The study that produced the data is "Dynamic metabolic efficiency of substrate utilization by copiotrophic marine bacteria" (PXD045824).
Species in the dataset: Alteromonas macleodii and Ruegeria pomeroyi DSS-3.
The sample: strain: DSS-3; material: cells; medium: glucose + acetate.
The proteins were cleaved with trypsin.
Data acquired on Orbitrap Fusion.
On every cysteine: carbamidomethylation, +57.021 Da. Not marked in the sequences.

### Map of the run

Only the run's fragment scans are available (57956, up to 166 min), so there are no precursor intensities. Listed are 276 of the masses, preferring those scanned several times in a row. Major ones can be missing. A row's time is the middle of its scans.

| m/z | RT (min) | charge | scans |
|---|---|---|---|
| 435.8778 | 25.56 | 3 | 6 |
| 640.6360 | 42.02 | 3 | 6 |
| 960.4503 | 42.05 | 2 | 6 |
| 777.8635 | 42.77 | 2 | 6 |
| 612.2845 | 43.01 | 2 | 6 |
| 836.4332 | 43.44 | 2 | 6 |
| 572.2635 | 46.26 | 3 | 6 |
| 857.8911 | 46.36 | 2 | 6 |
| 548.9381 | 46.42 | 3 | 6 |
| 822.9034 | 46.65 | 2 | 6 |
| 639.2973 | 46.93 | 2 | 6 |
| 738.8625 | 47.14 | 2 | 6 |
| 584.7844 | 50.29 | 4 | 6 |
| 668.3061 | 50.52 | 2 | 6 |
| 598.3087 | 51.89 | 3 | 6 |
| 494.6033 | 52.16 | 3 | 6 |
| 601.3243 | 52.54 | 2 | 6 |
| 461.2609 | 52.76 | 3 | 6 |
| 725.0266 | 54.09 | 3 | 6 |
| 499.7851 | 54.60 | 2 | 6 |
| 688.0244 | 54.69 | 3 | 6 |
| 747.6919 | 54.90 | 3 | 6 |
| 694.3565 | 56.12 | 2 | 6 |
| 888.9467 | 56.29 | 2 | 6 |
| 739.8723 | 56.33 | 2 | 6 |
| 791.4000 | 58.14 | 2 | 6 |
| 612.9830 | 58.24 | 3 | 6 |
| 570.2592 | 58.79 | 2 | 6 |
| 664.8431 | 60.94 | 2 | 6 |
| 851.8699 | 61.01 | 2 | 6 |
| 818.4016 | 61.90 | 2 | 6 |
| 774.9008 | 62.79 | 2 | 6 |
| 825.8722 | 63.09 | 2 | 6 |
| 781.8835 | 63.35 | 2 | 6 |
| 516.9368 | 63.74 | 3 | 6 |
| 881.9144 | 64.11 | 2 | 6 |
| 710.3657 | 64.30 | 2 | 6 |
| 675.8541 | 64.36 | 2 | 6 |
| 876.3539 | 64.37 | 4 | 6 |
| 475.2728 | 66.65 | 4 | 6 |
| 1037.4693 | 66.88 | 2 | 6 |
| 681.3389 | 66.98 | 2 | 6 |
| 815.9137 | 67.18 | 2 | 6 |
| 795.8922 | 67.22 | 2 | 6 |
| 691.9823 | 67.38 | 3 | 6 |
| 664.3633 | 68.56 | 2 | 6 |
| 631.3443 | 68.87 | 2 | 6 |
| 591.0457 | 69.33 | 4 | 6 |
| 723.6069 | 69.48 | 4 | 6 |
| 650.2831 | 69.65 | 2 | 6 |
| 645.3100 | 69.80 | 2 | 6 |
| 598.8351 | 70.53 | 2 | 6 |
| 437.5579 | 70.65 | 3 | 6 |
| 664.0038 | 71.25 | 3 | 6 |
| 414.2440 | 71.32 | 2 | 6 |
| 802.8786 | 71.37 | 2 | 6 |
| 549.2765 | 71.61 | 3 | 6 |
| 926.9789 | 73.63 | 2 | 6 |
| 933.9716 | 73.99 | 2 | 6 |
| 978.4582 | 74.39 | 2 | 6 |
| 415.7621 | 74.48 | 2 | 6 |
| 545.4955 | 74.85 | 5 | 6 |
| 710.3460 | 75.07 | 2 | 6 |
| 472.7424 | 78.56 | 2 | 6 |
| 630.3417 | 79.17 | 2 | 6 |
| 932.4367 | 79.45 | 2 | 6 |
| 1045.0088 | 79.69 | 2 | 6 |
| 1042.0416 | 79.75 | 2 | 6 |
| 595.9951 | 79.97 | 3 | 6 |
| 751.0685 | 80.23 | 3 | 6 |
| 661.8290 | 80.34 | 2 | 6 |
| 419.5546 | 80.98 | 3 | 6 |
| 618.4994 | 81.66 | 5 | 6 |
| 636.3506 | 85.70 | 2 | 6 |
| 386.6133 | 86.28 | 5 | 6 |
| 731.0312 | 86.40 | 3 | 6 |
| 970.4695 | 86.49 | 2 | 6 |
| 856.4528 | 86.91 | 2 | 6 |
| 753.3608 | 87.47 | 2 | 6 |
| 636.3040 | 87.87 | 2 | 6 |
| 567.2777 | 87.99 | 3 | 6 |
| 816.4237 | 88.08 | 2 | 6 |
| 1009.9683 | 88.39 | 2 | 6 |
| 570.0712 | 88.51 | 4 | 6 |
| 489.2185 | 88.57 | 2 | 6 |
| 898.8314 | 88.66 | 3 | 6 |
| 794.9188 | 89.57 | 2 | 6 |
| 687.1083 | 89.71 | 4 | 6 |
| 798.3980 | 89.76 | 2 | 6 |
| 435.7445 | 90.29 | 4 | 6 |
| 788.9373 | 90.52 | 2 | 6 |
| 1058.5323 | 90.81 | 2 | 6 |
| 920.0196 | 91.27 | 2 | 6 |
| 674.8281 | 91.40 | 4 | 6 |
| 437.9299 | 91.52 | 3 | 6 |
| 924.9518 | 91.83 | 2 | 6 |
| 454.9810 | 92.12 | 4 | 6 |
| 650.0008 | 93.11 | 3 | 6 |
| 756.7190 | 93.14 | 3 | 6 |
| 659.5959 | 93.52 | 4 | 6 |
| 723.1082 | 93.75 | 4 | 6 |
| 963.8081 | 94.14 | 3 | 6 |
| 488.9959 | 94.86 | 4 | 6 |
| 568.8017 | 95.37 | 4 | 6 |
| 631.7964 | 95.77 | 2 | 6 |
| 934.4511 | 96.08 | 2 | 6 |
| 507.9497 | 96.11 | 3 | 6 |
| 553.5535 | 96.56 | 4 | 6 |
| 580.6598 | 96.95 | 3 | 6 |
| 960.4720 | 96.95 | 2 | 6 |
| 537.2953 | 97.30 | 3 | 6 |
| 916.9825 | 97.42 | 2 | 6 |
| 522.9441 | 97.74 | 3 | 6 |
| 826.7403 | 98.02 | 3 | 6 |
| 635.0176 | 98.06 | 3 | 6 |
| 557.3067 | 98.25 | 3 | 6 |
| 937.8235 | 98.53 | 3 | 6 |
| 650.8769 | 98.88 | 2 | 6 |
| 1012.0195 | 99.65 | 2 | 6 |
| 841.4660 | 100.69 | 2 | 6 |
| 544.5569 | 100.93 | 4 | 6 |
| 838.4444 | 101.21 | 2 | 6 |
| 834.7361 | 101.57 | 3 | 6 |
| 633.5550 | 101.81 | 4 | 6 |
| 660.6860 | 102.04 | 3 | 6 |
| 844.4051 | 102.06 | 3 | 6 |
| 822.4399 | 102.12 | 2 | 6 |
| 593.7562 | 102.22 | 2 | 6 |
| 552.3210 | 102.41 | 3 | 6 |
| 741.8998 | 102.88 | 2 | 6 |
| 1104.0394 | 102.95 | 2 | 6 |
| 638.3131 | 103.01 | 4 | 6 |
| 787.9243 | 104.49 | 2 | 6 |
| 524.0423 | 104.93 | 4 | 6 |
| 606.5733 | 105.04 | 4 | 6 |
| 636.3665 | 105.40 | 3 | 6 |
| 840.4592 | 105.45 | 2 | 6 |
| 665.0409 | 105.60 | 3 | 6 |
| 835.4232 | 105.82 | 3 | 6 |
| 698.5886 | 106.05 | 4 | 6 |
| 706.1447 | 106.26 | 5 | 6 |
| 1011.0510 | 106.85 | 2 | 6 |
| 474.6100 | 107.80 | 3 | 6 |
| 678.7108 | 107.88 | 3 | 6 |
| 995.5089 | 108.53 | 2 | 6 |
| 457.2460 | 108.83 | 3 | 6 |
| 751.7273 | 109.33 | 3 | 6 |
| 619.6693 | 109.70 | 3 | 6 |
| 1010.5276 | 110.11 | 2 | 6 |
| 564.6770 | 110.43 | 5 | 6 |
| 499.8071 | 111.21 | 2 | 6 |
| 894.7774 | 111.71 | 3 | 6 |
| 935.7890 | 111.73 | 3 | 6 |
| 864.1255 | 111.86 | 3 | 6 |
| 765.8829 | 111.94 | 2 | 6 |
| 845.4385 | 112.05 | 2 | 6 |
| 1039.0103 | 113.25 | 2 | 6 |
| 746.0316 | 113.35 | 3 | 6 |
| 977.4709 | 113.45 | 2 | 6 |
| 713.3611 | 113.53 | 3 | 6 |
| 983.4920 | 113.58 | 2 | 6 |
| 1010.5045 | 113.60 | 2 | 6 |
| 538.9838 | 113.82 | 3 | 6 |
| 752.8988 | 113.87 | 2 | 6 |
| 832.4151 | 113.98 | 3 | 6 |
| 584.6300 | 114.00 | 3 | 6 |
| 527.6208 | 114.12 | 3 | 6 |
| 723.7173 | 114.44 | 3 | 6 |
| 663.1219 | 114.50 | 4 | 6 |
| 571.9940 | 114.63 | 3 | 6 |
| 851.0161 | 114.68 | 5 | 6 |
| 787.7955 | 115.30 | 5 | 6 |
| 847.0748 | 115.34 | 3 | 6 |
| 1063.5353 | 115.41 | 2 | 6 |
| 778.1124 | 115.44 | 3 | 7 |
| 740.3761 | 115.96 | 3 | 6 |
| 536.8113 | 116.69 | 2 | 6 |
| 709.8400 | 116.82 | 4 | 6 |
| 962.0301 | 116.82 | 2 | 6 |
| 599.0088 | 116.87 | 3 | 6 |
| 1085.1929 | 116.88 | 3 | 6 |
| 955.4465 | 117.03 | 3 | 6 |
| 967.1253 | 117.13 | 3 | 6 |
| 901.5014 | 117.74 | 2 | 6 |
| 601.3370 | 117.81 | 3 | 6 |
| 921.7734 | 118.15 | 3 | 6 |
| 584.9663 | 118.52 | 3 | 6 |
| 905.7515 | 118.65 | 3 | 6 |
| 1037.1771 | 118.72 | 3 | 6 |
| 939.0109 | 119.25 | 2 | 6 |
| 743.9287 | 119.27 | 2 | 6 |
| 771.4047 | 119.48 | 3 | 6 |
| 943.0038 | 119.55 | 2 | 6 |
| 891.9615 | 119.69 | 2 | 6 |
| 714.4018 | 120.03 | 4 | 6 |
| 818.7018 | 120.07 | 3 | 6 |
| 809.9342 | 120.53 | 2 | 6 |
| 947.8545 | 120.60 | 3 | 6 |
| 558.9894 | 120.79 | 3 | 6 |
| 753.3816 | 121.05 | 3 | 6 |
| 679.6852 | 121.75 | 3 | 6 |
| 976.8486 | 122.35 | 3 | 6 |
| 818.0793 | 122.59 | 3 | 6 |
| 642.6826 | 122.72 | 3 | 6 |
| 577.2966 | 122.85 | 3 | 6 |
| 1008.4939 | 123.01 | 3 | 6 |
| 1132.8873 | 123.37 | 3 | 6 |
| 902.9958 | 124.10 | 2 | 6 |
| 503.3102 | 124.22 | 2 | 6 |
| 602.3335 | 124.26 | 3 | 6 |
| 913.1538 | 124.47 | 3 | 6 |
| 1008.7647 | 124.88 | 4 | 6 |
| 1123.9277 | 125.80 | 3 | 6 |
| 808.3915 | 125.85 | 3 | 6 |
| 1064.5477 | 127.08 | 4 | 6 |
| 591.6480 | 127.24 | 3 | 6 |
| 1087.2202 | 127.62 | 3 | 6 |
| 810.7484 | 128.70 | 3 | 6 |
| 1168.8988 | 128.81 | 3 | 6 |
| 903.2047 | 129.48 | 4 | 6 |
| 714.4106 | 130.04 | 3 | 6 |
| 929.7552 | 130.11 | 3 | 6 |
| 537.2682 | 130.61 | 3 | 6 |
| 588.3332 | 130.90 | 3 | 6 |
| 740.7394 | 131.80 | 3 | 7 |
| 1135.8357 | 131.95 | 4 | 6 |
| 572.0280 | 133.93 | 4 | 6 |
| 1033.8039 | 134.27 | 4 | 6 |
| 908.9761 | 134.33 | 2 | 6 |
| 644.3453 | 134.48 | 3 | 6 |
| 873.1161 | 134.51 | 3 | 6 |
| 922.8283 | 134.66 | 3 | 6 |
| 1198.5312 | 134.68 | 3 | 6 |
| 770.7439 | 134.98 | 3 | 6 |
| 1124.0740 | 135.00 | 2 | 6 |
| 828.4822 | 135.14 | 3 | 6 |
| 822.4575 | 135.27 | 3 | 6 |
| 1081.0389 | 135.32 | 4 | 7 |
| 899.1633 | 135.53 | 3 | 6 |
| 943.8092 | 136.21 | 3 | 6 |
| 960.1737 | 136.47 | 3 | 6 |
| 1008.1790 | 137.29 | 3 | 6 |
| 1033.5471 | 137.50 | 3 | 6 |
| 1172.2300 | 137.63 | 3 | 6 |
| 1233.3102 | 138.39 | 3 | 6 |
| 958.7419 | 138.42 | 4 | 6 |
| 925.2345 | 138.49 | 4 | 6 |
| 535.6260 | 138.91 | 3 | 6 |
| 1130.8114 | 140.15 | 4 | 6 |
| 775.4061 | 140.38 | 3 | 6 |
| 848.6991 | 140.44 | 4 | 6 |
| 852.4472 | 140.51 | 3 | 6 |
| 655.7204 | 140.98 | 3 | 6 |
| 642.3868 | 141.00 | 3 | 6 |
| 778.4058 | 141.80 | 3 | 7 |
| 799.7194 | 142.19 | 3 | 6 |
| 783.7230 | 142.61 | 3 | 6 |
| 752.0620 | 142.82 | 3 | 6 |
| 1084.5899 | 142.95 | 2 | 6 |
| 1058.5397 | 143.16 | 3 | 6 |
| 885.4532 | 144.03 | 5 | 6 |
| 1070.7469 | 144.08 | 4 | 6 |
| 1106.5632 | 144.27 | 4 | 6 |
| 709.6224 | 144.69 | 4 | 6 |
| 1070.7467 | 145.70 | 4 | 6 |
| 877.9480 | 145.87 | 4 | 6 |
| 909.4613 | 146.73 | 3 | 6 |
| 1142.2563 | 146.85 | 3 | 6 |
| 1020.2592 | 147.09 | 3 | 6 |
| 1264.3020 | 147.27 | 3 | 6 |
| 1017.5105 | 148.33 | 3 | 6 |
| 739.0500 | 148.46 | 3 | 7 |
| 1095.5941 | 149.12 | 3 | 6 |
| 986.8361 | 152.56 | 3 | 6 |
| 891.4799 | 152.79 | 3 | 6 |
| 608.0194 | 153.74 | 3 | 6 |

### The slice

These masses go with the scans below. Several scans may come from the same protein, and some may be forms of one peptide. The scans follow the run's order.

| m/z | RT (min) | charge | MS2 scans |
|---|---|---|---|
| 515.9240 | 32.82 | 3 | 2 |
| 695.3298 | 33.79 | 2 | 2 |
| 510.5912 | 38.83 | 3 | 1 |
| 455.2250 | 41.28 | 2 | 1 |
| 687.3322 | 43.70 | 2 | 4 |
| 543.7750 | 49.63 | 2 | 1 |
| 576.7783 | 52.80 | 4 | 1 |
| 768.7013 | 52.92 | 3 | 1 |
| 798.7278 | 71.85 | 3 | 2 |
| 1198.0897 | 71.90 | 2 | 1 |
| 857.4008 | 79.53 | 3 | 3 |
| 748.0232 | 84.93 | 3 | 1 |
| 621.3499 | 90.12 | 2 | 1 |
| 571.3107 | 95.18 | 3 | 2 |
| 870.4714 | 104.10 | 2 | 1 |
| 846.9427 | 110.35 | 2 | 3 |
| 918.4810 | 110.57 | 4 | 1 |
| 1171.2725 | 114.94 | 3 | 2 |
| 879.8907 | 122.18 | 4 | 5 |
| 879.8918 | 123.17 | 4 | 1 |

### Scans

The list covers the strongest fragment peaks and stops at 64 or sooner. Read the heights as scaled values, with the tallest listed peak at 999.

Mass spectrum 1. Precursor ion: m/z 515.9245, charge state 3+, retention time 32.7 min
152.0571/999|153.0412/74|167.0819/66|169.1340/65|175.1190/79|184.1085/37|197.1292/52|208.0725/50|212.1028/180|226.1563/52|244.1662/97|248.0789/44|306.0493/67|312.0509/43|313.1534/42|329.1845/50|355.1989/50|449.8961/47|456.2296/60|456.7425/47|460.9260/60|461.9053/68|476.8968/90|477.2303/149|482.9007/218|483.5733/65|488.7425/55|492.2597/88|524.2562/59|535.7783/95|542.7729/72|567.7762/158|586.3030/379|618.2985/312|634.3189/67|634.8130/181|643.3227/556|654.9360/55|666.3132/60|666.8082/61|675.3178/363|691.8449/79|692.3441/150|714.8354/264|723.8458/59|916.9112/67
Rank 1: VPNTSAANM(+15.99)AQNRR
Certainty: very high
Other contenders: -
Fragment assignments: y1 (175.1190); y8²⁺ (488.7425); y9²⁺ (524.2562); y10²⁺ (567.7762); y11²⁺ (618.2985); y12²⁺ (675.3178); y13²⁺ (723.8458); y13³⁺ (482.9007); b2 (197.1292); y8-CH4SO²⁺ (456.7425); y9-CH4SO²⁺ (492.2597); y10-CH4SO²⁺ (535.7783); y11-CH4SO²⁺ (586.3030); y12-CH4SO²⁺ (643.3227); y12-H2O²⁺ (666.3132); y12-NH3²⁺ (666.8082); y13-CH4SO²⁺ (691.8449); y13-H2O²⁺ (714.8354); a2 (169.1340); PNT internal (313.1534)

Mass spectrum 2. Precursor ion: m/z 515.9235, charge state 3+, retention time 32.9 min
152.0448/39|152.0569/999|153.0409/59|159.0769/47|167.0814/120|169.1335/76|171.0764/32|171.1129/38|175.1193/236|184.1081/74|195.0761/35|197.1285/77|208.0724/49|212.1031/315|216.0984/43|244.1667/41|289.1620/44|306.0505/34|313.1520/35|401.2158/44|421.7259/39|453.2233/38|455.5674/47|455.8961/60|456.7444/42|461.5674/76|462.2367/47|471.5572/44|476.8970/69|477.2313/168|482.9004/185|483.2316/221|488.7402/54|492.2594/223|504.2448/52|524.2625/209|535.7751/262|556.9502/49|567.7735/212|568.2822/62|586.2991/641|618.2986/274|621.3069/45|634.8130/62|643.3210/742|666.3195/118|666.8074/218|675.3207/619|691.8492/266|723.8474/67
The same precursor as scan 1 and at about the same time. Shared peaks include scan 1's y1, y8²⁺, y9²⁺, y10²⁺, y11²⁺, y12²⁺, y13²⁺ and y13³⁺.
Rank 1: VPNTSAANM(+15.99)AQNRR
Certainty: very high
Other contenders: -
Fragment assignments: y1 (175.1193); y7²⁺ (453.2233); y8²⁺ (488.7402); y9²⁺ (524.2625); y10²⁺ (567.7735); y11²⁺ (618.2986); y12²⁺ (675.3207); y13²⁺ (723.8474); y13³⁺ (482.9004); b2 (197.1285); y8-CH4SO²⁺ (456.7444); y9-CH4SO²⁺ (492.2594); y10-CH4SO²⁺ (535.7751); y11-CH4SO²⁺ (586.2991); y12-CH4SO²⁺ (643.3210); y12-H2O²⁺ (666.3195); y12-NH3²⁺ (666.8074); y13-CH4SO²⁺ (691.8492); a2 (169.1335); PNT internal (313.1520); y13³⁺ M+1 (483.2316)

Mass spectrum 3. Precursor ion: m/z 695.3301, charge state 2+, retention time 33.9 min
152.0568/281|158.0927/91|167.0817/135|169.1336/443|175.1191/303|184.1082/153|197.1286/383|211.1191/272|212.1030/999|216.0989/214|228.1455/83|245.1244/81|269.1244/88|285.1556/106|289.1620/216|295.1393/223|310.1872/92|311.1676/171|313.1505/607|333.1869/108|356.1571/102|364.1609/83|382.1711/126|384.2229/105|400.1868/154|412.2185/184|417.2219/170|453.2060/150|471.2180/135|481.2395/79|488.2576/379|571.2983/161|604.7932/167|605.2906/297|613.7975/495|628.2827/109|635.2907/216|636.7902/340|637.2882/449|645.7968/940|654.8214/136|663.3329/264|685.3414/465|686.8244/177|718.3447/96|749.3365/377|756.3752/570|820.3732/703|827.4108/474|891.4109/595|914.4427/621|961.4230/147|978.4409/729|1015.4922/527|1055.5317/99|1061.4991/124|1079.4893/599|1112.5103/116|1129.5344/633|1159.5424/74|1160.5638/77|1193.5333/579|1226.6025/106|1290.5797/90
Compared with scan 2, the neutral mass is about 156.10 Da lighter. Recurring here: that scan's b2 and y1. Moved by the same mass, divided by the ion's charge: that scan's y13²⁺ to 645.7968 (y12²⁺ here).
Rank 1: VPNTSAANM(+15.99)AQNR
Certainty: very high
Other contenders: -
Fragment assignments: y1 (175.1191); y2 (289.1620); y3 (417.2219); y4 (488.2576); y5 (635.2907); y6 (749.3365); y7 (820.3732); y8 (891.4109); y9 (978.4409); y10 (1079.4893); y11 (1193.5333); y12 (1290.5797); y12²⁺ (645.7968); b2 (197.1286); b3 (311.1676); b4 (412.2185); y1-NH3 (158.0927); y5-CH4SO (571.2983); y6-CH4SO (685.3414); y7-CH4SO (756.3752); y8-CH4SO (827.4108); y9-CH4SO (914.4427); y9-NH3 (961.4230); y10-CH4SO (1015.4922); y11-CH4SO (1129.5344); y12-CH4SO²⁺ (613.7975); y12-H2O²⁺ (636.7902); y12-NH3²⁺ (637.2882); b5-H2O (481.2395); a2 (169.1336); a4 (384.2229); p-CH4SO²⁺ (663.3329); p-NH3²⁺ (686.8244); PN-CO internal (184.1082); PN internal (212.1030); NT internal (216.0989); PNT-H2O internal (295.1393); PNT internal (313.1505); PNTSA internal (471.2180)

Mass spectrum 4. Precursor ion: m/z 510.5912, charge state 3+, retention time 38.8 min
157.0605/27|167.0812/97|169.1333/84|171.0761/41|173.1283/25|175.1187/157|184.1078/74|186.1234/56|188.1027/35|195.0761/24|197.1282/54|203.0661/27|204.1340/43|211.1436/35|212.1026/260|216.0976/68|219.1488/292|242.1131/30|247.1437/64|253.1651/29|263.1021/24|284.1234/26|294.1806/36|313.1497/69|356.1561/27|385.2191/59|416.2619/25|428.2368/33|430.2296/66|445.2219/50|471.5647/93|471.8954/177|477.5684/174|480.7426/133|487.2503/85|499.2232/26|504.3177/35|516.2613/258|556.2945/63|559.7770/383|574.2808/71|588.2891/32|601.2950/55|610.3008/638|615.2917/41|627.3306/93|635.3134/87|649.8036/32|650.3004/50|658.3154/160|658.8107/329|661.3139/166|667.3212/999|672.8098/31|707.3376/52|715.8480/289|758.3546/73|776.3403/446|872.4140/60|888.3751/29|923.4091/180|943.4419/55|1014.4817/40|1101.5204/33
Against scan 2, this peptide measures about 16.00 Da lighter. Recurring here: that scan's b2 and y1. Shifted by that mass, divided by the ion's charge: that scan's y7²⁺ to 445.2219, y8²⁺ to 480.7426, y9²⁺ to 516.2613, y10²⁺ to 559.7770, y11²⁺ to 610.3008.
Rank 1: VPNTSAANMAQNRR
Certainty: very high
Other contenders: -
Fragment assignments: y1 (175.1187); y7²⁺ (445.2219); y8²⁺ (480.7426); y9²⁺ (516.2613); y10²⁺ (559.7770); y11²⁺ (610.3008); y12²⁺ (667.3212); y13²⁺ (715.8480); y13³⁺ (477.5684); b2 (197.1282); y3-NH3 (428.2368); y4-NH3 (556.2945); y5-NH3 (627.3306); y7-NH3 (872.4140); y9-NH3 (1014.4817); y10-NH3 (1101.5204); y11-H2O²⁺ (601.2950); y12-H2O²⁺ (658.3154); y12-NH3²⁺ (658.8107); y13-NH3²⁺ (707.3376); a2 (169.1333); PN-CO internal (184.1078); NT-CO internal (188.1027); PN internal (212.1026); NT internal (216.0976); PNT internal (313.1497)

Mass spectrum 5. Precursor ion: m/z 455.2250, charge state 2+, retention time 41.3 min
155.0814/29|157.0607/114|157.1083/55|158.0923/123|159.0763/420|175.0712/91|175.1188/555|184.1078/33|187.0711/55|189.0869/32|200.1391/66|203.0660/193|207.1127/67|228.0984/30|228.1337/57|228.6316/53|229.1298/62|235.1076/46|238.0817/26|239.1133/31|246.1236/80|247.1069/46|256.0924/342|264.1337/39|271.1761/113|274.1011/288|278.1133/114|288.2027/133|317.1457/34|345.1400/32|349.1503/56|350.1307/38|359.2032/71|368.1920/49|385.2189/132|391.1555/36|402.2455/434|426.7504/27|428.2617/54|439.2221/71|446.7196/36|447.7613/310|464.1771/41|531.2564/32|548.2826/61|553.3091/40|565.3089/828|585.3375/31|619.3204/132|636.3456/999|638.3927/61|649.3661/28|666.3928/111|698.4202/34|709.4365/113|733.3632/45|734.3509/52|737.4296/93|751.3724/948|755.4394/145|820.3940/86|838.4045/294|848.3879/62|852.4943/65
Rank 1: ASDAYNLR
Certainty: very high
Other contenders: -
Fragment assignments: y1 (175.1188); y2 (288.2027); y3 (402.2455); y4 (565.3089); y5 (636.3456); y6 (751.3724); y7 (838.4045); b2 (159.0763); b3 (274.1011); b4 (345.1400); y1-H2O (157.1083); y1-NH3 (158.0923); y2-NH3 (271.1761); y3-NH3 (385.2189); y4-NH3 (548.2826); y5-NH3 (619.3204); y6-H2O (733.3632); y6-NH3 (734.3509); y7-H2O (820.3940); b3-H2O (256.0924); a4 (317.1457); SD-CO internal (175.0712); DA internal (187.0711); NL-CO internal (200.1391); SD internal (203.0660); AY-CO internal (207.1127); NL internal (228.1337); AY internal (235.1076); YN internal (278.1133); AYN internal (349.1503); DAYN internal (464.1771)

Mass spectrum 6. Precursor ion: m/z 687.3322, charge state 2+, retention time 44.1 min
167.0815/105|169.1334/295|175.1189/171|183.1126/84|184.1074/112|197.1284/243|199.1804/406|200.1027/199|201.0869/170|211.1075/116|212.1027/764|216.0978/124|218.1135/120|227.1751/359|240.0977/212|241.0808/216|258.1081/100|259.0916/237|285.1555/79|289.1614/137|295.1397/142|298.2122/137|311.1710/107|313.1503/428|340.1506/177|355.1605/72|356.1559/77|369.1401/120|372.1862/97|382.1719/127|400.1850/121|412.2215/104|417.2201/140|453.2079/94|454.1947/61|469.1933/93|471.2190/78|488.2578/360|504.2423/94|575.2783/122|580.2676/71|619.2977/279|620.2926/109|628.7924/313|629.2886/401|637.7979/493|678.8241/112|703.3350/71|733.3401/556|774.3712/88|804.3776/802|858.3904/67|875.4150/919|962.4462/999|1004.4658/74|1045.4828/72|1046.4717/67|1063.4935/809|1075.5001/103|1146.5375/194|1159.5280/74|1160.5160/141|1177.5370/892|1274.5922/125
Relative to scan 3, this peptide measures about 16.00 Da lighter. Shared peaks include that scan's b2, b3, b4, y1, y2, y3 and y4. Shifted by that mass: scan 3's y5 to 619.2977, y6 to 733.3401, y7 to 804.3776, y8 to 875.4150, y9 to 962.4462.
Rank 1: VPNTSAANMAQNR
Certainty: very high
Other contenders: -
Fragment assignments: y1 (175.1189); y2 (289.1614); y3 (417.2201); y4 (488.2578); y5 (619.2977); y6 (733.3401); y7 (804.3776); y8 (875.4150); y9 (962.4462); y10 (1063.4935); y11 (1177.5370); y12 (1274.5922); y12²⁺ (637.7979); b2 (197.1284); b3 (311.1710); b4 (412.2215); y8-NH3 (858.3904); y10-H2O (1045.4828); y10-NH3 (1046.4717); y11-H2O (1159.5280); y11-NH3 (1160.5160); y11-H2O²⁺ (580.2676); y12-H2O²⁺ (628.7924); y12-NH3²⁺ (629.2886); a2 (169.1334); p-NH3²⁺ (678.8241); PN-CO internal (184.1074); AQ internal (200.1027); PN internal (212.1027); NT internal (216.0978); PNT-H2O internal (295.1397); PNT internal (313.1503); PNTS internal (400.1850); PNTSA internal (471.2190)

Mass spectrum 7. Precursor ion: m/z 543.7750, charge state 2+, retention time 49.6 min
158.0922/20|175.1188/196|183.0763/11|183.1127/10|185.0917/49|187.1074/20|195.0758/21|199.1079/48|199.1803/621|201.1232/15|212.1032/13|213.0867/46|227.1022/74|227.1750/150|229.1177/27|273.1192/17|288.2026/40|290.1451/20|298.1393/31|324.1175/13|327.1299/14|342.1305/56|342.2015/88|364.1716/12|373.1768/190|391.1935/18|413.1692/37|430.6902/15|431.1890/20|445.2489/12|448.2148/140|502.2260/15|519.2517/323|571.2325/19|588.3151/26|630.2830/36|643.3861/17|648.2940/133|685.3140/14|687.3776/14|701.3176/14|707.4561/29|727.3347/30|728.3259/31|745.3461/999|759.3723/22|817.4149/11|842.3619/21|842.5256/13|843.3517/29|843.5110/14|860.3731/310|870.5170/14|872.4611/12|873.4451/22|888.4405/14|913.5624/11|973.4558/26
Rank 1: LIDPEAGTDR
Certainty: very high
Other contenders: -
Fragment assignments: y1 (175.1188); y2 (290.1451); y3 (391.1935); y4 (448.2148); y5 (519.2517); y6 (648.2940); y7 (745.3461); y7²⁺ (373.1768); y8 (860.3731); y8²⁺ (430.6902); y9 (973.4558); b2 (227.1750); b3 (342.2015); y1-NH3 (158.0922); y2-NH3 (273.1192); y4-NH3 (431.1890); y5-NH3 (502.2260); y6-H2O (630.2830); y7-H2O (727.3347); y7-NH3 (728.3259); y7-H2O²⁺ (364.1716); y8-H2O (842.3619); y8-NH3 (843.3517); a2 (199.1803); DP-CO internal (185.0917); PE-CO internal (199.1079); ID-CO internal (201.1232); DP internal (213.0867); PE internal (227.1022); ID internal (229.1177); PEA internal (298.1393); DPE-H2O internal (324.1175); DPE internal (342.1305); DPEA internal (413.1692); PEAGTD internal (571.2325)

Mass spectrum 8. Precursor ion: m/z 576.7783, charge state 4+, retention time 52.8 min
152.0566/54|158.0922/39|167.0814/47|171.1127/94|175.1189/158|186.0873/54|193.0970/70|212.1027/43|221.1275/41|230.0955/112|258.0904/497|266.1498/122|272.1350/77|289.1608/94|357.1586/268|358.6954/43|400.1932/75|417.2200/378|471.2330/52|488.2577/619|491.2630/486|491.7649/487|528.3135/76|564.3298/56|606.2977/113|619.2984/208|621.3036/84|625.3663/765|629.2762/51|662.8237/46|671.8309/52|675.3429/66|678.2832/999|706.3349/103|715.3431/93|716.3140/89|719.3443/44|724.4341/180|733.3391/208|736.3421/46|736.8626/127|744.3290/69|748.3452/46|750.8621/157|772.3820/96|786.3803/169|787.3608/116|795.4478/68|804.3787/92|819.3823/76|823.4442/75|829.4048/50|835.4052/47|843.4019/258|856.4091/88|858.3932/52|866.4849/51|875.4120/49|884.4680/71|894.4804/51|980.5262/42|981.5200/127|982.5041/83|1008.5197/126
Against scan 6, this peptide measures about 930.43 Da heavier. Shared peaks include that scan's y1, y2, y3, y4, y5, y6, y7 and y8.
Rank 1: GYGERDPRVPNTSAANMAQNR
Certainty: very high
Other contenders: -
Fragment assignments: y1 (175.1189); y2 (289.1608); y3 (417.2200); y4 (488.2577); y5 (619.2984); y6 (733.3391); y7 (804.3787); y8 (875.4120); b6 (678.2832); b11²⁺ (621.3036); b12²⁺ (671.8309); b13²⁺ (715.3431); b14²⁺ (750.8621); b15²⁺ (786.3803); b16²⁺ (843.4019); y1-NH3 (158.0922); y2-NH3 (272.1350); y3-NH3 (400.1932); y4-NH3 (471.2330); y6-NH3 (716.3140); y8-NH3 (858.3932); b12-H2O²⁺ (662.8237); b13-H2O²⁺ (706.3349); a2 (193.0970); AN internal (186.0873); PN internal (212.1027)
Probably mixed in: AVPCVPPGQVK (2+, m/z 576.31): b2 (171.1127); y5 (528.3135); y6 (625.3663); y7 (724.4341); y8 (884.4680); y9 (981.5200)

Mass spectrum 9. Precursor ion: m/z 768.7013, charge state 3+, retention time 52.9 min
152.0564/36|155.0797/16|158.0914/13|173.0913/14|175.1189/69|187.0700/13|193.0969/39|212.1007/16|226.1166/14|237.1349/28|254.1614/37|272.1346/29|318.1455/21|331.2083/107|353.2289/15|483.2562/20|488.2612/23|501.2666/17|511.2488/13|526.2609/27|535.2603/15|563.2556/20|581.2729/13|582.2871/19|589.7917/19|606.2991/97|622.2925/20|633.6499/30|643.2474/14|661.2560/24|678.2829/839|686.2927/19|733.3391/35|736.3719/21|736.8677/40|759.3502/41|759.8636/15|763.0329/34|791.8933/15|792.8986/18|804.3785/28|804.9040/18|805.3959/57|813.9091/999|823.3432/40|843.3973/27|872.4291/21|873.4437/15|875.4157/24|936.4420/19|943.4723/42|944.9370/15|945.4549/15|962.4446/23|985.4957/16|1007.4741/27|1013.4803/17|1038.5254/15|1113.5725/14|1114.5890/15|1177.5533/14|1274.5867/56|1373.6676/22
Same neutral mass as scan 8, in a different charge state and at about the same time. Shared peaks include scan 8's b6, b16²⁺, y1, y4, y6, y7 and y8.
Rank 1: GYGERDPRVPNTSAANMAQNR
Certainty: very high
Other contenders: -
Fragment assignments: y1 (175.1189); y4 (488.2612); y6 (733.3391); y7 (804.3785); y8 (875.4157); y9 (962.4446); y12 (1274.5867); y13 (1373.6676); y15²⁺ (813.9091); b5 (563.2556); b6 (678.2829); b16²⁺ (843.3973); y1-NH3 (158.0914); y2-NH3 (272.1346); y15-H2O²⁺ (804.9040); y15-NH3²⁺ (805.3959); b6-NH3 (661.2560); b9-NH3 (1013.4803); a2 (193.0969); a5 (535.2603); p-NH3³⁺ (763.0329); GE internal (187.0700); PN internal (212.1007); PR internal (254.1614); PRV internal (353.2289)

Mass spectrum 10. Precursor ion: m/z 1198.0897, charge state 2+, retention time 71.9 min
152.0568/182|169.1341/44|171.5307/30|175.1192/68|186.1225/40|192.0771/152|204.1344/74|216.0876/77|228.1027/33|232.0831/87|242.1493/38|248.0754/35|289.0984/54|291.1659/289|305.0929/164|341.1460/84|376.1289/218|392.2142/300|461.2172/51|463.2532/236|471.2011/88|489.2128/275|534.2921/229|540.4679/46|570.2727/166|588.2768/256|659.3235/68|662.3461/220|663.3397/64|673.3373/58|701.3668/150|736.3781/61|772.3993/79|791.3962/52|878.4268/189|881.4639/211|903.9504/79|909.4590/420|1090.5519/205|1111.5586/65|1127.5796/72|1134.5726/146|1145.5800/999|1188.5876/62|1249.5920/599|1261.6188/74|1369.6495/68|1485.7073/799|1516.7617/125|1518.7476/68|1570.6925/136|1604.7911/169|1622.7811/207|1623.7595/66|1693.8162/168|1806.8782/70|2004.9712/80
Rank 1: SCGALVIAHPQDPGLSEGAAATSGK at M+1
Certainty: very high
Other contenders: -
Fragment assignments: y2 (204.1344); y3 (291.1659); y4 (392.2142); y5 (463.2532); y6 (534.2921); y8 (662.3461); y9 (791.3962); y10 (878.4268); y13 (1145.5800); y16 (1485.7073); y17 (1622.7811); y18 (1693.8162); y19 (1806.8782); y19²⁺ (903.9504); b3 (305.0929); b4 (376.1289); b5 (489.2128); b6 (588.2768); b7 (701.3668); b8 (772.3993); b9 (909.4590); b11 (1134.5726); b12 (1249.5920); b15 (1516.7617); y2-H2O (186.1225); y13-H2O (1127.5796); y17-H2O (1604.7911); b5-H2O (471.2011); b6-H2O (570.2727); a5 (461.2172); a9 (881.4639); p-H2O²⁺ (1188.5876); GAL internal (242.1493); CGA internal (289.0984); PQD internal (341.1460)

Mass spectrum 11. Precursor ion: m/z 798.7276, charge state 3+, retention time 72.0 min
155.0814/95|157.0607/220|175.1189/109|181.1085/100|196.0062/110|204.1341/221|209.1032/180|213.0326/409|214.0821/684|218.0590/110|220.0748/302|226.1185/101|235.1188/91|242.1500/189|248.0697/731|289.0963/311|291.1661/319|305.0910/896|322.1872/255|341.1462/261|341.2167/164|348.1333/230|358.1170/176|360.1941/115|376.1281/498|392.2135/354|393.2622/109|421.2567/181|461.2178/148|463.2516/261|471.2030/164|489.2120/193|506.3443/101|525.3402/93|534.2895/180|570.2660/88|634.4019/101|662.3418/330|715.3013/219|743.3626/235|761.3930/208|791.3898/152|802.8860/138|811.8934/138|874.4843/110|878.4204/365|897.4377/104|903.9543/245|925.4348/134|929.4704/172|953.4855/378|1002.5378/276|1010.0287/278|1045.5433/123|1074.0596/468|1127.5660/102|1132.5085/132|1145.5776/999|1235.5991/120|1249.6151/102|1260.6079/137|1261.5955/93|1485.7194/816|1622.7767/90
Rank 1: SCGALVIAHPQDPGLSEGAAATSGK
Certainty: very high
Other contenders: -
Fragment assignments: y2 (204.1341); y3 (291.1661); y4 (392.2135); y5 (463.2516); y6 (534.2895); y8 (662.3418); y9 (791.3898); y10 (878.4204); y13 (1145.5776); y14 (1260.6079); y16 (1485.7194); y16²⁺ (743.3626); y17 (1622.7767); y17²⁺ (811.8934); y19²⁺ (903.9543); y20²⁺ (953.4855); y21²⁺ (1010.0287); y22²⁺ (1045.5433); y23²⁺ (1074.0596); b2 (248.0697); b3 (305.0910); b4 (376.1281); b5 (489.2120); y13-H2O (1127.5660); y17-H2O²⁺ (802.8860); b4-H2O (358.1170); b5-H2O (471.2030); b6-H2O (570.2660); a2 (220.0748); a4 (348.1333); a5 (461.2178); PG internal (155.0814); AH-CO internal (181.1085); AH internal (209.1032); CG internal (218.0590); PQ internal (226.1185); HP internal (235.1188); GAL internal (242.1500); CGA internal (289.0963); IAH internal (322.1872); PQD internal (341.1462); GALV internal (341.2167); VIAH internal (421.2567)

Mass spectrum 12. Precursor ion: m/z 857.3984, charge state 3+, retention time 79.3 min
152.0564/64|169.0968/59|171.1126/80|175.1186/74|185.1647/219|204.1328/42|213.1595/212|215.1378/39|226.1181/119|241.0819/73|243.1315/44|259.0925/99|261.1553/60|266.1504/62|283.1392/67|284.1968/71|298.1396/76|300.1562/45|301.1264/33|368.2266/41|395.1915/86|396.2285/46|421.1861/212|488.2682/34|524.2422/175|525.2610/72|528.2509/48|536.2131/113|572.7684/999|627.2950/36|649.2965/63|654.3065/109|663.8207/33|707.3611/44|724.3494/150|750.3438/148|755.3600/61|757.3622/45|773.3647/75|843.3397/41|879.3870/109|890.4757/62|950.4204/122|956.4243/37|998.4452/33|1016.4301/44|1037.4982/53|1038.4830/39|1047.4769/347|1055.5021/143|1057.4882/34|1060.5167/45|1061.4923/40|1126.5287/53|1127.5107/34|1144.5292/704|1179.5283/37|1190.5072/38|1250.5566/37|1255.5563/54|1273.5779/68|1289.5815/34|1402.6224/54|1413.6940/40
Rank 1: IVATGEDSPQGLEEPPAETLDCGGK
Certainty: very high
Other contenders: -
Fragment assignments: y2 (204.1328); y3 (261.1553); y4 (421.1861); y5 (536.2131); y6 (649.2965); y7 (750.3438); y8 (879.3870); y9 (950.4204); y10 (1047.4769); y10²⁺ (524.2422); y11 (1144.5292); y11²⁺ (572.7684); y12 (1273.5779); y13 (1402.6224); y23²⁺ (1179.5283); b2 (213.1595); b3 (284.1968); b8 (773.3647); b11 (1055.5021); y11-H2O (1126.5287); y11-NH3 (1127.5107); y12-H2O (1255.5563); b8-H2O (755.3600); b11-H2O (1037.4982); a2 (185.1647); PA internal (169.0968); VA internal (171.1126); TL internal (215.1378); PQ internal (226.1181); EE-H2O internal (241.0819); LE internal (243.1315); EE internal (259.0925); PPA internal (266.1504); PQG internal (283.1392); PAE internal (298.1396); GLE internal (300.1562); EPPA internal (395.1915); PAETLD internal (627.2950); PQGLEE internal (654.3065)

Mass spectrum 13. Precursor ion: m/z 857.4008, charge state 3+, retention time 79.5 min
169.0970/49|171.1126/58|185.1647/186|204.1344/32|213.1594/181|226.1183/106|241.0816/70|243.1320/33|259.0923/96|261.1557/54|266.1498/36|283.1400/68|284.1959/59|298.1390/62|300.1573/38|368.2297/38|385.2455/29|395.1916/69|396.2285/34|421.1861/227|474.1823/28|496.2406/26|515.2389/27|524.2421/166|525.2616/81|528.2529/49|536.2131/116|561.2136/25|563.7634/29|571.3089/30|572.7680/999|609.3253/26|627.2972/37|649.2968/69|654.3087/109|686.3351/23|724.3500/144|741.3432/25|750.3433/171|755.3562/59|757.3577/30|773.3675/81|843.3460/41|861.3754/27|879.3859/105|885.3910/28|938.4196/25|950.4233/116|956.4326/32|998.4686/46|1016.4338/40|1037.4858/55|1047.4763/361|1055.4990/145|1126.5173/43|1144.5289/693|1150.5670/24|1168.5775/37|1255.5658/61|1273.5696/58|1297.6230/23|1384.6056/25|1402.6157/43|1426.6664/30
The same precursor as scan 12 and at about the same time. The peaks in common include that scan's y8, y9, y10, y10²⁺, y11, y11²⁺, y12 and y13.
Rank 1: IVATGEDSPQGLEEPPAETLDCGGK
Certainty: very high
Other contenders: -
Fragment assignments: y2 (204.1344); y3 (261.1557); y4 (421.1861); y5 (536.2131); y6 (649.2968); y7 (750.3433); y8 (879.3859); y9 (950.4233); y10 (1047.4763); y10²⁺ (524.2421); y11 (1144.5289); y11²⁺ (572.7680); y12 (1273.5696); y13 (1402.6157); b2 (213.1594); b3 (284.1959); b4 (385.2455); b6 (571.3089); b7 (686.3351); b8 (773.3675); b10 (998.4686); b11 (1055.4990); b12 (1168.5775); b13 (1297.6230); b14 (1426.6664); y8-H2O (861.3754); y10-H2O²⁺ (515.2389); y11-H2O (1126.5173); y11-H2O²⁺ (563.7634); y12-H2O (1255.5658); y13-H2O (1384.6056); b8-H2O (755.3562); b11-H2O (1037.4858); b12-H2O (1150.5670); a2 (185.1647); PA internal (169.0970); VA internal (171.1126); PQ internal (226.1183); EE-H2O internal (241.0816); LE internal (243.1320); EE internal (259.0923); PPA internal (266.1498); PQG internal (283.1400); PAE internal (298.1390); GLE internal (300.1573); EPPA internal (395.1916); PPAET internal (496.2406); PPAETL internal (609.3253); PAETLD internal (627.2972); PQGLEE internal (654.3087)

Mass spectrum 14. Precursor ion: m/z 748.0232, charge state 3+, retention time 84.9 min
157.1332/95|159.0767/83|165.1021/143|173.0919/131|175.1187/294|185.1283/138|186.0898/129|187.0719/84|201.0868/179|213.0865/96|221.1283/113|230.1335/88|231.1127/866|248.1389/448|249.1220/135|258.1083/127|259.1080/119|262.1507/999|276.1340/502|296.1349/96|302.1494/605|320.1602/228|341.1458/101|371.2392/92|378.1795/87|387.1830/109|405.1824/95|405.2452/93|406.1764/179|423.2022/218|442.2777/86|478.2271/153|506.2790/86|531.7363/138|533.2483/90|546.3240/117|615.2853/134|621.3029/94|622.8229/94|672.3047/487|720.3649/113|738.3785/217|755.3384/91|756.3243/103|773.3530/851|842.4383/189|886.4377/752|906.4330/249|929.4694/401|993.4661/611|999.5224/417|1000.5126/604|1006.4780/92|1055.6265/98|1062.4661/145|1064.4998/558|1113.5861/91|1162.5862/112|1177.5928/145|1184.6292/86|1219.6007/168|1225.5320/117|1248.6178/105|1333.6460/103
Rank 1: QFFQETGANGYIITGHTDSR
Certainty: very high
Other contenders: -
Fragment assignments: y1 (175.1187); y2 (262.1507); y4 (478.2271); y5 (615.2853); y6 (672.3047); y7 (773.3530); y7²⁺ (387.1830); y8 (886.4377); y9 (999.5224); y10 (1162.5862); y11 (1219.6007); y12 (1333.6460); b2 (276.1340); b3 (423.2022); y7-H2O (755.3384); y7-NH3 (756.3243); b2-NH3 (259.1080); b3-NH3 (406.1764); b4-H2O (533.2483); b10-H2O (1062.4661); b11-H2O (1225.5320); a2 (248.1389); TG internal (159.0767); QE internal (258.1083); TGH internal (296.1349)
Probably mixed in: FTALASGEVDM(+15.99)LAR (2+, m/z 748.87): b2 (249.1220); b3 (320.1602); y4 (506.2790); y5 (621.3029); y6 (720.3649); y8 (906.4330); y9 (993.4661); y10 (1064.4998); y11 (1177.5928); y12 (1248.6178)

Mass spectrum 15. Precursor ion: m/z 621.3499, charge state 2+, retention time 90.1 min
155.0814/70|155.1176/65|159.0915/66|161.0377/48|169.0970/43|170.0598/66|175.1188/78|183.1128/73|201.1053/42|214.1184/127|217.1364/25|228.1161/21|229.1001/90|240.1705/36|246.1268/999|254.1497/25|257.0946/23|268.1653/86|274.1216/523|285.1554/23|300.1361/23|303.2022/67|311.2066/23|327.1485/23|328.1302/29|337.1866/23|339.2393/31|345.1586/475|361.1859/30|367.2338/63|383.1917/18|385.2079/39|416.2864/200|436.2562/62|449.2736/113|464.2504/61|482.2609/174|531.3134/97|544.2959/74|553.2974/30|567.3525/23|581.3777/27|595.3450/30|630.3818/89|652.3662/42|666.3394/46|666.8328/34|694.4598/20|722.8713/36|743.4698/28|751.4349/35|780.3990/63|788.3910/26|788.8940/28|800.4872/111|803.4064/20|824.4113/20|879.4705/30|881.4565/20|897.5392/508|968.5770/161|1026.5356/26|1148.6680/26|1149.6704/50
Rank 1: CLAPGIVDIGVK
Certainty: very high
Other contenders: -
Fragment assignments: y3 (303.2022); y4 (416.2864); y5 (531.3134); y6 (630.3818); y7 (743.4698); y8 (800.4872); y9 (897.5392); y9²⁺ (449.2736); y10 (968.5770); b2 (274.1216); b3 (345.1586); b3-H2O (327.1485); a2 (246.1268); PG internal (155.0814); AP internal (169.0970); PGI internal (268.1653); PGIV internal (367.2338); GIVD internal (385.2079); PGIVD internal (482.2609); PGIVDI internal (595.3450)

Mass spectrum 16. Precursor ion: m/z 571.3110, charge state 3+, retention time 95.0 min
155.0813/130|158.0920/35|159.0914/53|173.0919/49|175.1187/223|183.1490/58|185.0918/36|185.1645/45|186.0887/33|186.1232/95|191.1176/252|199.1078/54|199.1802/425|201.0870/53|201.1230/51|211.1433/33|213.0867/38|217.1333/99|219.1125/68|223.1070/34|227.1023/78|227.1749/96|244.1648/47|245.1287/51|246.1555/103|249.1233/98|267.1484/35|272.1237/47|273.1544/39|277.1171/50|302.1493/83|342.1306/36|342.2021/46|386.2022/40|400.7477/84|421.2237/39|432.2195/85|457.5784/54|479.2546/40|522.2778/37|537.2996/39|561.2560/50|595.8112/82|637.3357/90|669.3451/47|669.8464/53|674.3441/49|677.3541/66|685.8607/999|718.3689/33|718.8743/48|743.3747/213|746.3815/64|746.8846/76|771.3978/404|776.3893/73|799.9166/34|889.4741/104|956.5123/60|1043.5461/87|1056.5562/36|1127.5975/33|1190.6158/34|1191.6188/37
Compared with scan 7, the neutral mass is about 625.38 Da heavier. The peaks in common include that scan's b2, b3 and y1. Moved by the same mass, divided by the ion's charge: that scan's y7²⁺ to 685.8607 (y12²⁺ here), y8²⁺ to 743.3747 (y13²⁺ here).
Rank 1: LIDPEAGTDRIGWLR
Certainty: very high
Other contenders: -
Fragment assignments: y1 (175.1187); y6²⁺ (400.7477); y9²⁺ (537.2996); y11²⁺ (637.3357); y12²⁺ (685.8607); y12³⁺ (457.5784); y13²⁺ (743.3747); y14²⁺ (799.9166); b2 (227.1749); b3 (342.2021); y1-NH3 (158.0920); y9-NH3 (1056.5562); y10-NH3 (1127.5975); y12-NH3²⁺ (677.3541); a2 (199.1802); EA-CO internal (173.0919); DP-CO internal (185.0918); PE-CO internal (199.1078); EA internal (201.0870); DP internal (213.0867); PE internal (227.1023); DPE internal (342.1306); W immonium (159.0914)
Probably mixed in: AFGPFFSGKPLEGEAR (3+, m/z 570.63): b2 (219.1125); y2 (246.1555); y4 (432.2195); y6 (674.3441); y7 (771.3978); y9 (956.5123); y10 (1043.5461); y11 (1190.6158)

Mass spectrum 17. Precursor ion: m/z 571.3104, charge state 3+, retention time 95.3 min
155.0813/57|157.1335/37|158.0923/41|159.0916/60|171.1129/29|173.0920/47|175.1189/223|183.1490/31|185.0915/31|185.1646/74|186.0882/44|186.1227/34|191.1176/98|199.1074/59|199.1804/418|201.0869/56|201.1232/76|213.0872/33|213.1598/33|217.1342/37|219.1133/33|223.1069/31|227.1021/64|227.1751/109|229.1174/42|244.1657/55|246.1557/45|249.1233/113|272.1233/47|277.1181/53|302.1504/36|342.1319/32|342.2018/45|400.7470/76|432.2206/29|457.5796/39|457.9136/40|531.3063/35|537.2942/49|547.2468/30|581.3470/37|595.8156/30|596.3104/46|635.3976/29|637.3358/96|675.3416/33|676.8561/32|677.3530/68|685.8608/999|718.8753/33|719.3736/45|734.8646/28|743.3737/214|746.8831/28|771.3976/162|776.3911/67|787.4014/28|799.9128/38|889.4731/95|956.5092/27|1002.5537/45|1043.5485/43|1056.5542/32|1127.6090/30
The same precursor as scan 16 and at about the same time. Recurring here: scan 16's y1, y6²⁺, y9²⁺, y11²⁺, y12²⁺, y12³⁺, y13²⁺ and y14²⁺.
Rank 1: LIDPEAGTDRIGWLR
Certainty: very high
Other contenders: -
Fragment assignments: y1 (175.1189); y4 (531.3063); y6²⁺ (400.7470); y9²⁺ (537.2942); y11²⁺ (637.3358); y12²⁺ (685.8608); y12³⁺ (457.5796); y13²⁺ (743.3737); y14²⁺ (799.9128); b2 (227.1751); b3 (342.2018); y1-NH3 (158.0923); y9-NH3 (1056.5542); y12-H2O²⁺ (676.8561); y12-NH3²⁺ (677.3530); y13-NH3²⁺ (734.8646); a2 (199.1804); IG internal (171.1129); EA-CO internal (173.0920); DP-CO internal (185.0915); PE-CO internal (199.1074); EA internal (201.0869); ID-CO internal (201.1232); DP internal (213.0872); PE internal (227.1021); ID internal (229.1174); DPE internal (342.1319); W immonium (159.0916); y12³⁺ M+1 (457.9136)
Probably mixed in: AFGPFFSGKPLEGEAR (3+, m/z 570.63): b2 (219.1133); y2 (246.1557); y4 (432.2206); y7 (771.3976); y9 (956.5092); y10 (1043.5485)

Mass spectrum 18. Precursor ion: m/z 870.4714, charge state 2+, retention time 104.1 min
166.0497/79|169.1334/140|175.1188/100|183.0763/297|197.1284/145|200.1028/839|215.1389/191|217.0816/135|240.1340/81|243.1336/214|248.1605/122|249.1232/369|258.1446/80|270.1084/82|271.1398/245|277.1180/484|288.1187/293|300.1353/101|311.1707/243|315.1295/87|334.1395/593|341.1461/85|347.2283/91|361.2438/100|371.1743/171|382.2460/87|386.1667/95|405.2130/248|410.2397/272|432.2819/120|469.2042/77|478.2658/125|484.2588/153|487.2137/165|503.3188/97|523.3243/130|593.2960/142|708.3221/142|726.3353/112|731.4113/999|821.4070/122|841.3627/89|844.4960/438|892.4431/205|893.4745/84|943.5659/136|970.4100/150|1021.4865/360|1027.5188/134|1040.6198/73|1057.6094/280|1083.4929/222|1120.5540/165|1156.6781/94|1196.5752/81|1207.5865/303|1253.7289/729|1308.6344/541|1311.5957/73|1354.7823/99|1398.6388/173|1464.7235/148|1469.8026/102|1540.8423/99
Rank 1: AQADTPVNVLPMAALTK
Certainty: very high
Other contenders: -
Fragment assignments: y2 (248.1605); y3 (361.2438); y4 (432.2819); y5 (503.3188); y7 (731.4113); y8 (844.4960); y9 (943.5659); y10 (1057.6094); y11 (1156.6781); y12 (1253.7289); y13 (1354.7823); y14 (1469.8026); y15 (1540.8423); b2 (200.1028); b3 (271.1398); b4 (386.1667); b5 (487.2137); b2-NH3 (183.0763); b5-H2O (469.2042); ADT-H2O internal (270.1084); ADT internal (288.1187); PMA internal (300.1353); PVN internal (311.1707); QAD internal (315.1295); PMAA internal (371.1743); PVNV internal (410.2397); PMAAL internal (484.2588); PVNVL internal (523.3243)
Probably mixed in: FEGVTSVEALDDMTVK (2+, m/z 870.92): b2 (277.1180); b3 (334.1395); y3 (347.2283); y4 (478.2658); y5 (593.2960); y6 (708.3221); y7 (821.4070); y8 (892.4431); y9 (1021.4865); y10 (1120.5540); y11 (1207.5865); y12 (1308.6344); y14 (1464.7235)

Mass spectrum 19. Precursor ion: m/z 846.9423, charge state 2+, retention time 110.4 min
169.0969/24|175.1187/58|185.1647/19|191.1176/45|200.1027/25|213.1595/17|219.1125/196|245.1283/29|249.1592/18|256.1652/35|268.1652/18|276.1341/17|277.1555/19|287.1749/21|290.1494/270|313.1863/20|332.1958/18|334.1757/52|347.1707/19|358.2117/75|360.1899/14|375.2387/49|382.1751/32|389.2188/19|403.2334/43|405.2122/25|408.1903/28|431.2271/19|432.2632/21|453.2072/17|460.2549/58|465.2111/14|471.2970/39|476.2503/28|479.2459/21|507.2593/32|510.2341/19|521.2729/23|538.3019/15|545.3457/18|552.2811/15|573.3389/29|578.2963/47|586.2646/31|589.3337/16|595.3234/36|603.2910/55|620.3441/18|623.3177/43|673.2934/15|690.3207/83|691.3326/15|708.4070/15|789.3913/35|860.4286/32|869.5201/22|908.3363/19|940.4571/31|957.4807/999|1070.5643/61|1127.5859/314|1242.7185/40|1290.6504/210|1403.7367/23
Rank 1: FAALYGLPAVSPMAER
Certainty: very high
Other contenders: -
Fragment assignments: y1 (175.1187); y5 (603.2910); y6 (690.3207); y7 (789.3913); y8 (860.4286); y9 (957.4807); y9²⁺ (479.2459); y10 (1070.5643); y11 (1127.5859); y12 (1290.6504); y13 (1403.7367); b2 (219.1125); b3 (290.1494); b4 (403.2334); b6 (623.3177); y5-NH3 (586.2646); y6-NH3 (673.2934); y9-NH3 (940.4571); a2 (191.1176); a4 (375.2387); a6 (595.3234); PA internal (169.0969); LY-CO internal (249.1592); AAL internal (256.1652); GLP internal (268.1652); LY internal (277.1555); LYG internal (334.1757); ALYG internal (405.2122); YGLP internal (431.2271)

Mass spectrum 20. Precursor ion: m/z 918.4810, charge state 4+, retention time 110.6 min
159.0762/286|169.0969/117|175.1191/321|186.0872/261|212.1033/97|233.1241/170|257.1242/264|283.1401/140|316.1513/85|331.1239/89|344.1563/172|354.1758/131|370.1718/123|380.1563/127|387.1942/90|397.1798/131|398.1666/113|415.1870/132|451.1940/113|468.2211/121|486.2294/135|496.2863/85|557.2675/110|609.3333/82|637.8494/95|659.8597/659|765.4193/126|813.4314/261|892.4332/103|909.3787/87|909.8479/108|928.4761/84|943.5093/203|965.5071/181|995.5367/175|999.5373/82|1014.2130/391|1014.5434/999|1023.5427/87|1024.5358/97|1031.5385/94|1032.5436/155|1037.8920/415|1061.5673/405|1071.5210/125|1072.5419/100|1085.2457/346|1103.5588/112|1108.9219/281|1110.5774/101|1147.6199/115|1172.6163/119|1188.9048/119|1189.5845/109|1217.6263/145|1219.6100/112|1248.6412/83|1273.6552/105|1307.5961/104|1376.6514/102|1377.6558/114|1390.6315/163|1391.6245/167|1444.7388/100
Rank 1: SAGQAAAAGGVTTIITRPDTNPAIDTPEALEFVTRR at M+3
Certainty: high
Other contenders: -
Fragment assignments: y1 (175.1191); y8²⁺ (496.2863); y10²⁺ (609.3333); y11²⁺ (659.8597); y17²⁺ (965.5071); y28³⁺ (1014.2130); y29³⁺ (1037.8920); y31³⁺ (1085.2457); y32³⁺ (1108.9219); b2 (159.0762); b4 (344.1563); b5 (415.1870); b6 (486.2294); b7 (557.2675); b5-H2O (397.1798); b5-NH3 (398.1666); b6-H2O (468.2211); b26-NH3²⁺ (1217.6263); PA internal (169.0969); GQ internal (186.0872); NP internal (212.1033); AGQ internal (257.1242); NPA internal (283.1401); DTN internal (331.1239); y28³⁺ M+1 (1014.5434)

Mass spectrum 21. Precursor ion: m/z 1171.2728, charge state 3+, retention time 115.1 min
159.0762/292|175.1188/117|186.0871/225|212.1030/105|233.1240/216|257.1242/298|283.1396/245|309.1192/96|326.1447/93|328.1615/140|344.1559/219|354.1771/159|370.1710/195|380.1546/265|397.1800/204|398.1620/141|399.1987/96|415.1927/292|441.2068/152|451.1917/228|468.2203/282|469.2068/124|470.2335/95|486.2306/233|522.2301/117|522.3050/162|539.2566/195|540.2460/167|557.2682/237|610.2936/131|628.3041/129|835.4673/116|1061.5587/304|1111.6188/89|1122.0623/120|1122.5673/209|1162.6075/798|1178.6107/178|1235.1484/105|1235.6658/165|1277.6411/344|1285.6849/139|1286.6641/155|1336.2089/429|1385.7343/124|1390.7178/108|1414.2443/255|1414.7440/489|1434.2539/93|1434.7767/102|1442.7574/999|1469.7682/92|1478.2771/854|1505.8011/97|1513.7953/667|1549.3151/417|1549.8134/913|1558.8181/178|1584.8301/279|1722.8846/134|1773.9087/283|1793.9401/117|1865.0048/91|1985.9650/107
Rank 1: SAGQAAAAGGVTTIITRPDTNPAIDTPEALEFVTR
Certainty: very high
Other contenders: -
Fragment assignments: y1 (175.1188); y4 (522.3050); y7 (835.4673); y9 (1061.5587); y10 (1162.6075); y11 (1277.6411); y12 (1390.7178); y14 (1558.8181); y16 (1773.9087); y18 (1985.9650); y20²⁺ (1122.0623); y21²⁺ (1178.6107); y22²⁺ (1235.1484); y23²⁺ (1285.6849); y24²⁺ (1336.2089); y25²⁺ (1385.7343); y26²⁺ (1414.2443); y27²⁺ (1442.7574); y28²⁺ (1478.2771); y29²⁺ (1513.7953); y30²⁺ (1549.3151); y31²⁺ (1584.8301); b2 (159.0762); b4 (344.1559); b5 (415.1927); b6 (486.2306); b7 (557.2682); b8 (628.3041); y27-NH3²⁺ (1434.2539); y28-NH3²⁺ (1469.7682); b4-H2O (326.1447); b5-H2O (397.1800); b5-NH3 (398.1620); b6-H2O (468.2203); b6-NH3 (469.2068); b7-H2O (539.2566); b7-NH3 (540.2460); b8-H2O (610.2936); GQ internal (186.0871); NP internal (212.1030); AGQ internal (257.1242); NPA internal (283.1396); AGQA internal (328.1615); TRPD internal (470.2335); y20²⁺ M+1 (1122.5673); y26²⁺ M+1 (1414.7440); y30²⁺ M+1 (1549.8134)

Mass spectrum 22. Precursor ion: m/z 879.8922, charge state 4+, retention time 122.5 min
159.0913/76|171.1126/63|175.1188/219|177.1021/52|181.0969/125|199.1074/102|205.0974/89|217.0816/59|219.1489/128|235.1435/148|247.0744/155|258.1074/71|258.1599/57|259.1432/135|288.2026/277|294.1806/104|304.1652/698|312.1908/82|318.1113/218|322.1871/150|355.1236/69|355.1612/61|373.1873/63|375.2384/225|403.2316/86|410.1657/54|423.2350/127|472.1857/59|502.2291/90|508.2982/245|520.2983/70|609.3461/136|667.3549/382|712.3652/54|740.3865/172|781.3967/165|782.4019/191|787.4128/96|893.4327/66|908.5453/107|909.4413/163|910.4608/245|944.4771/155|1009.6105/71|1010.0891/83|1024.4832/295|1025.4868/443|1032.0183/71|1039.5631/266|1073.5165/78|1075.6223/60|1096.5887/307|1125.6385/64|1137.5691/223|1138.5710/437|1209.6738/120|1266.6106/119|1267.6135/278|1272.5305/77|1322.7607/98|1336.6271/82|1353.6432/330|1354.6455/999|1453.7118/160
Rank 1: YVPTIWVDPDGCEHWVMDDGAEGFMTPHVR
Certainty: low
Other contenders: -
Fragment assignments: y1 (175.1188); y4 (508.2982); y5 (609.3461); y6 (740.3865); y8 (944.4771); y9 (1073.5165); a2 (235.1435); W immonium (159.0913)
Probably mixed in: VGFVSELDQNPFTFR (2+, m/z 878.44): b3 (304.1652); y2 (322.1871); b4 (403.2316); y3 (423.2350); y5 (667.3549); y6 (781.3967); y8 (1024.4832); y9 (1137.5691); y10 (1266.6106); y11 (1353.6432)

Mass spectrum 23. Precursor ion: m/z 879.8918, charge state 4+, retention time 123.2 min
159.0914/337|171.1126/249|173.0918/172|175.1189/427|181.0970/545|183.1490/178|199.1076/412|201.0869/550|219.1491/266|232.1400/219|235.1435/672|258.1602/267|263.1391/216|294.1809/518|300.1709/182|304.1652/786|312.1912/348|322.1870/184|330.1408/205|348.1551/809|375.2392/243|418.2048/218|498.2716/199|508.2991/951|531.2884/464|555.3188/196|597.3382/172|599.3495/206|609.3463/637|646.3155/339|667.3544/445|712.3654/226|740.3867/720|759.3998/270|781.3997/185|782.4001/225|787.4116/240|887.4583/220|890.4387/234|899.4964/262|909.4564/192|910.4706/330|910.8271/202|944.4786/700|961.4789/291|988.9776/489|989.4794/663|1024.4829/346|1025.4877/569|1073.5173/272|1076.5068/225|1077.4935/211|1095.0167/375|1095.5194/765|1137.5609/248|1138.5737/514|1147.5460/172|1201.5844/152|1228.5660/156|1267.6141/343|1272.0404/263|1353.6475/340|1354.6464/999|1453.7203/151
Rank 1: YVPTIWVDPDGCEHWVMDDGAEGFMTPHVR
Certainty: high
Other contenders: -
Fragment assignments: y1 (175.1189); y4 (508.2991); y5 (609.3463); y6 (740.3867); y7 (887.4583); y8 (944.4786); y9 (1073.5173); y11 (1201.5844); y22²⁺ (1272.0404); b2 (263.1391); a2 (235.1435); PTI-H2O internal (294.1809); PTI internal (312.1912); PTIW internal (498.2716); PTIWV internal (597.3382); PTIWVD internal (712.3654); W immonium (159.0914)
Probably mixed in: EAFVPDPQRDVAYADAMIDLGEGR (3+, m/z 879.09): b2 (201.0869); y2 (232.1400); b3 (348.1551); y4 (418.2048); y5 (531.2884); y6 (646.3155); y7 (759.3998); y8 (890.4387); y9 (961.4789); y10 (1076.5068); y11 (1147.5460)

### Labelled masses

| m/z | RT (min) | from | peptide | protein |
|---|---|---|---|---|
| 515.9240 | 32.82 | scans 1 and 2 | VPNTSAANM(+15.99)AQNRR | OmpA family protein (Q5LLK5) |
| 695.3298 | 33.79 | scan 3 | VPNTSAANM(+15.99)AQNR | OmpA family protein (Q5LLK5) |
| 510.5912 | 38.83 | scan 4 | VPNTSAANMAQNRR | OmpA family protein (Q5LLK5) |
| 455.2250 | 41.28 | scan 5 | ASDAYNLR | OmpA family protein (Q5LLK5) |
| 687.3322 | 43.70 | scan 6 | VPNTSAANMAQNR | OmpA family protein (Q5LLK5) |
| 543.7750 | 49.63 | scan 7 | LIDPEAGTDR | Dihydroorotase, multifunctional complex type (Q5LX78) |
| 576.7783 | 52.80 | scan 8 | GYGERDPRVPNTSAANMAQNR | OmpA family protein (Q5LLK5) |
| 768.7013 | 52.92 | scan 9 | GYGERDPRVPNTSAANMAQNR | OmpA family protein (Q5LLK5) |
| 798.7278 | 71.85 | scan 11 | SCGALVIAHPQDPGLSEGAAATSGK | Dihydroorotase, multifunctional complex type (Q5LX78) |
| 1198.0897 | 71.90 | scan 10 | SCGALVIAHPQDPGLSEGAAATSGK at M+1 | Dihydroorotase, multifunctional complex type (Q5LX78) |
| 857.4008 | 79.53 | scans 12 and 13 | IVATGEDSPQGLEEPPAETLDCGGK | Dihydroorotase, multifunctional complex type (Q5LX78) |
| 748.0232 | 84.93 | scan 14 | QFFQETGANGYIITGHTDSR | OmpA family protein (Q5LLK5) |
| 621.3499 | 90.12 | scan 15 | CLAPGIVDIGVK | Dihydroorotase, multifunctional complex type (Q5LX78) |
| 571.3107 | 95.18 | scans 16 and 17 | LIDPEAGTDRIGWLR | Dihydroorotase, multifunctional complex type (Q5LX78) |
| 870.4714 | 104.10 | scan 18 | AQADTPVNVLPMAALTK | Dihydroorotase, multifunctional complex type (Q5LX78) |
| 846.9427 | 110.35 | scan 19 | FAALYGLPAVSPMAER | Dihydroorotase, multifunctional complex type (Q5LX78) |
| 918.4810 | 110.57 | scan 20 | SAGQAAAAGGVTTIITRPDTNPAIDTPEALEFVTRR at M+3 | Dihydroorotase, multifunctional complex type (Q5LX78) |
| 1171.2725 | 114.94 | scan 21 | SAGQAAAAGGVTTIITRPDTNPAIDTPEALEFVTR | Dihydroorotase, multifunctional complex type (Q5LX78) |
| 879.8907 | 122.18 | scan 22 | YVPTIWVDPDGCEHWVMDDGAEGFMTPHVR (uncertain) | OmpA family protein (Q5LLK5), if the peptide is right |
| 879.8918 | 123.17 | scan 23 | YVPTIWVDPDGCEHWVMDDGAEGFMTPHVR | OmpA family protein (Q5LLK5) |

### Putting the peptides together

- Scans 1, 2, 3, 4, 5, 6, 8, 9, 14 and 23: 6 peptides of OmpA family protein (SPOA0004, Q5LLK5). These scans cover residues 32-61, 100-127 and 152-173 of its 180 residues. Scan 22 may belong here too.
- Scans 7, 10, 11, 12, 13, 15, 16, 17, 18, 19, 20 and 21: 9 peptides of Dihydroorotase, multifunctional complex type (SPO0284, Q5LX78). These scans cover residues 11-25, 31-67, 81-133 and 176-216 of its 429 residues.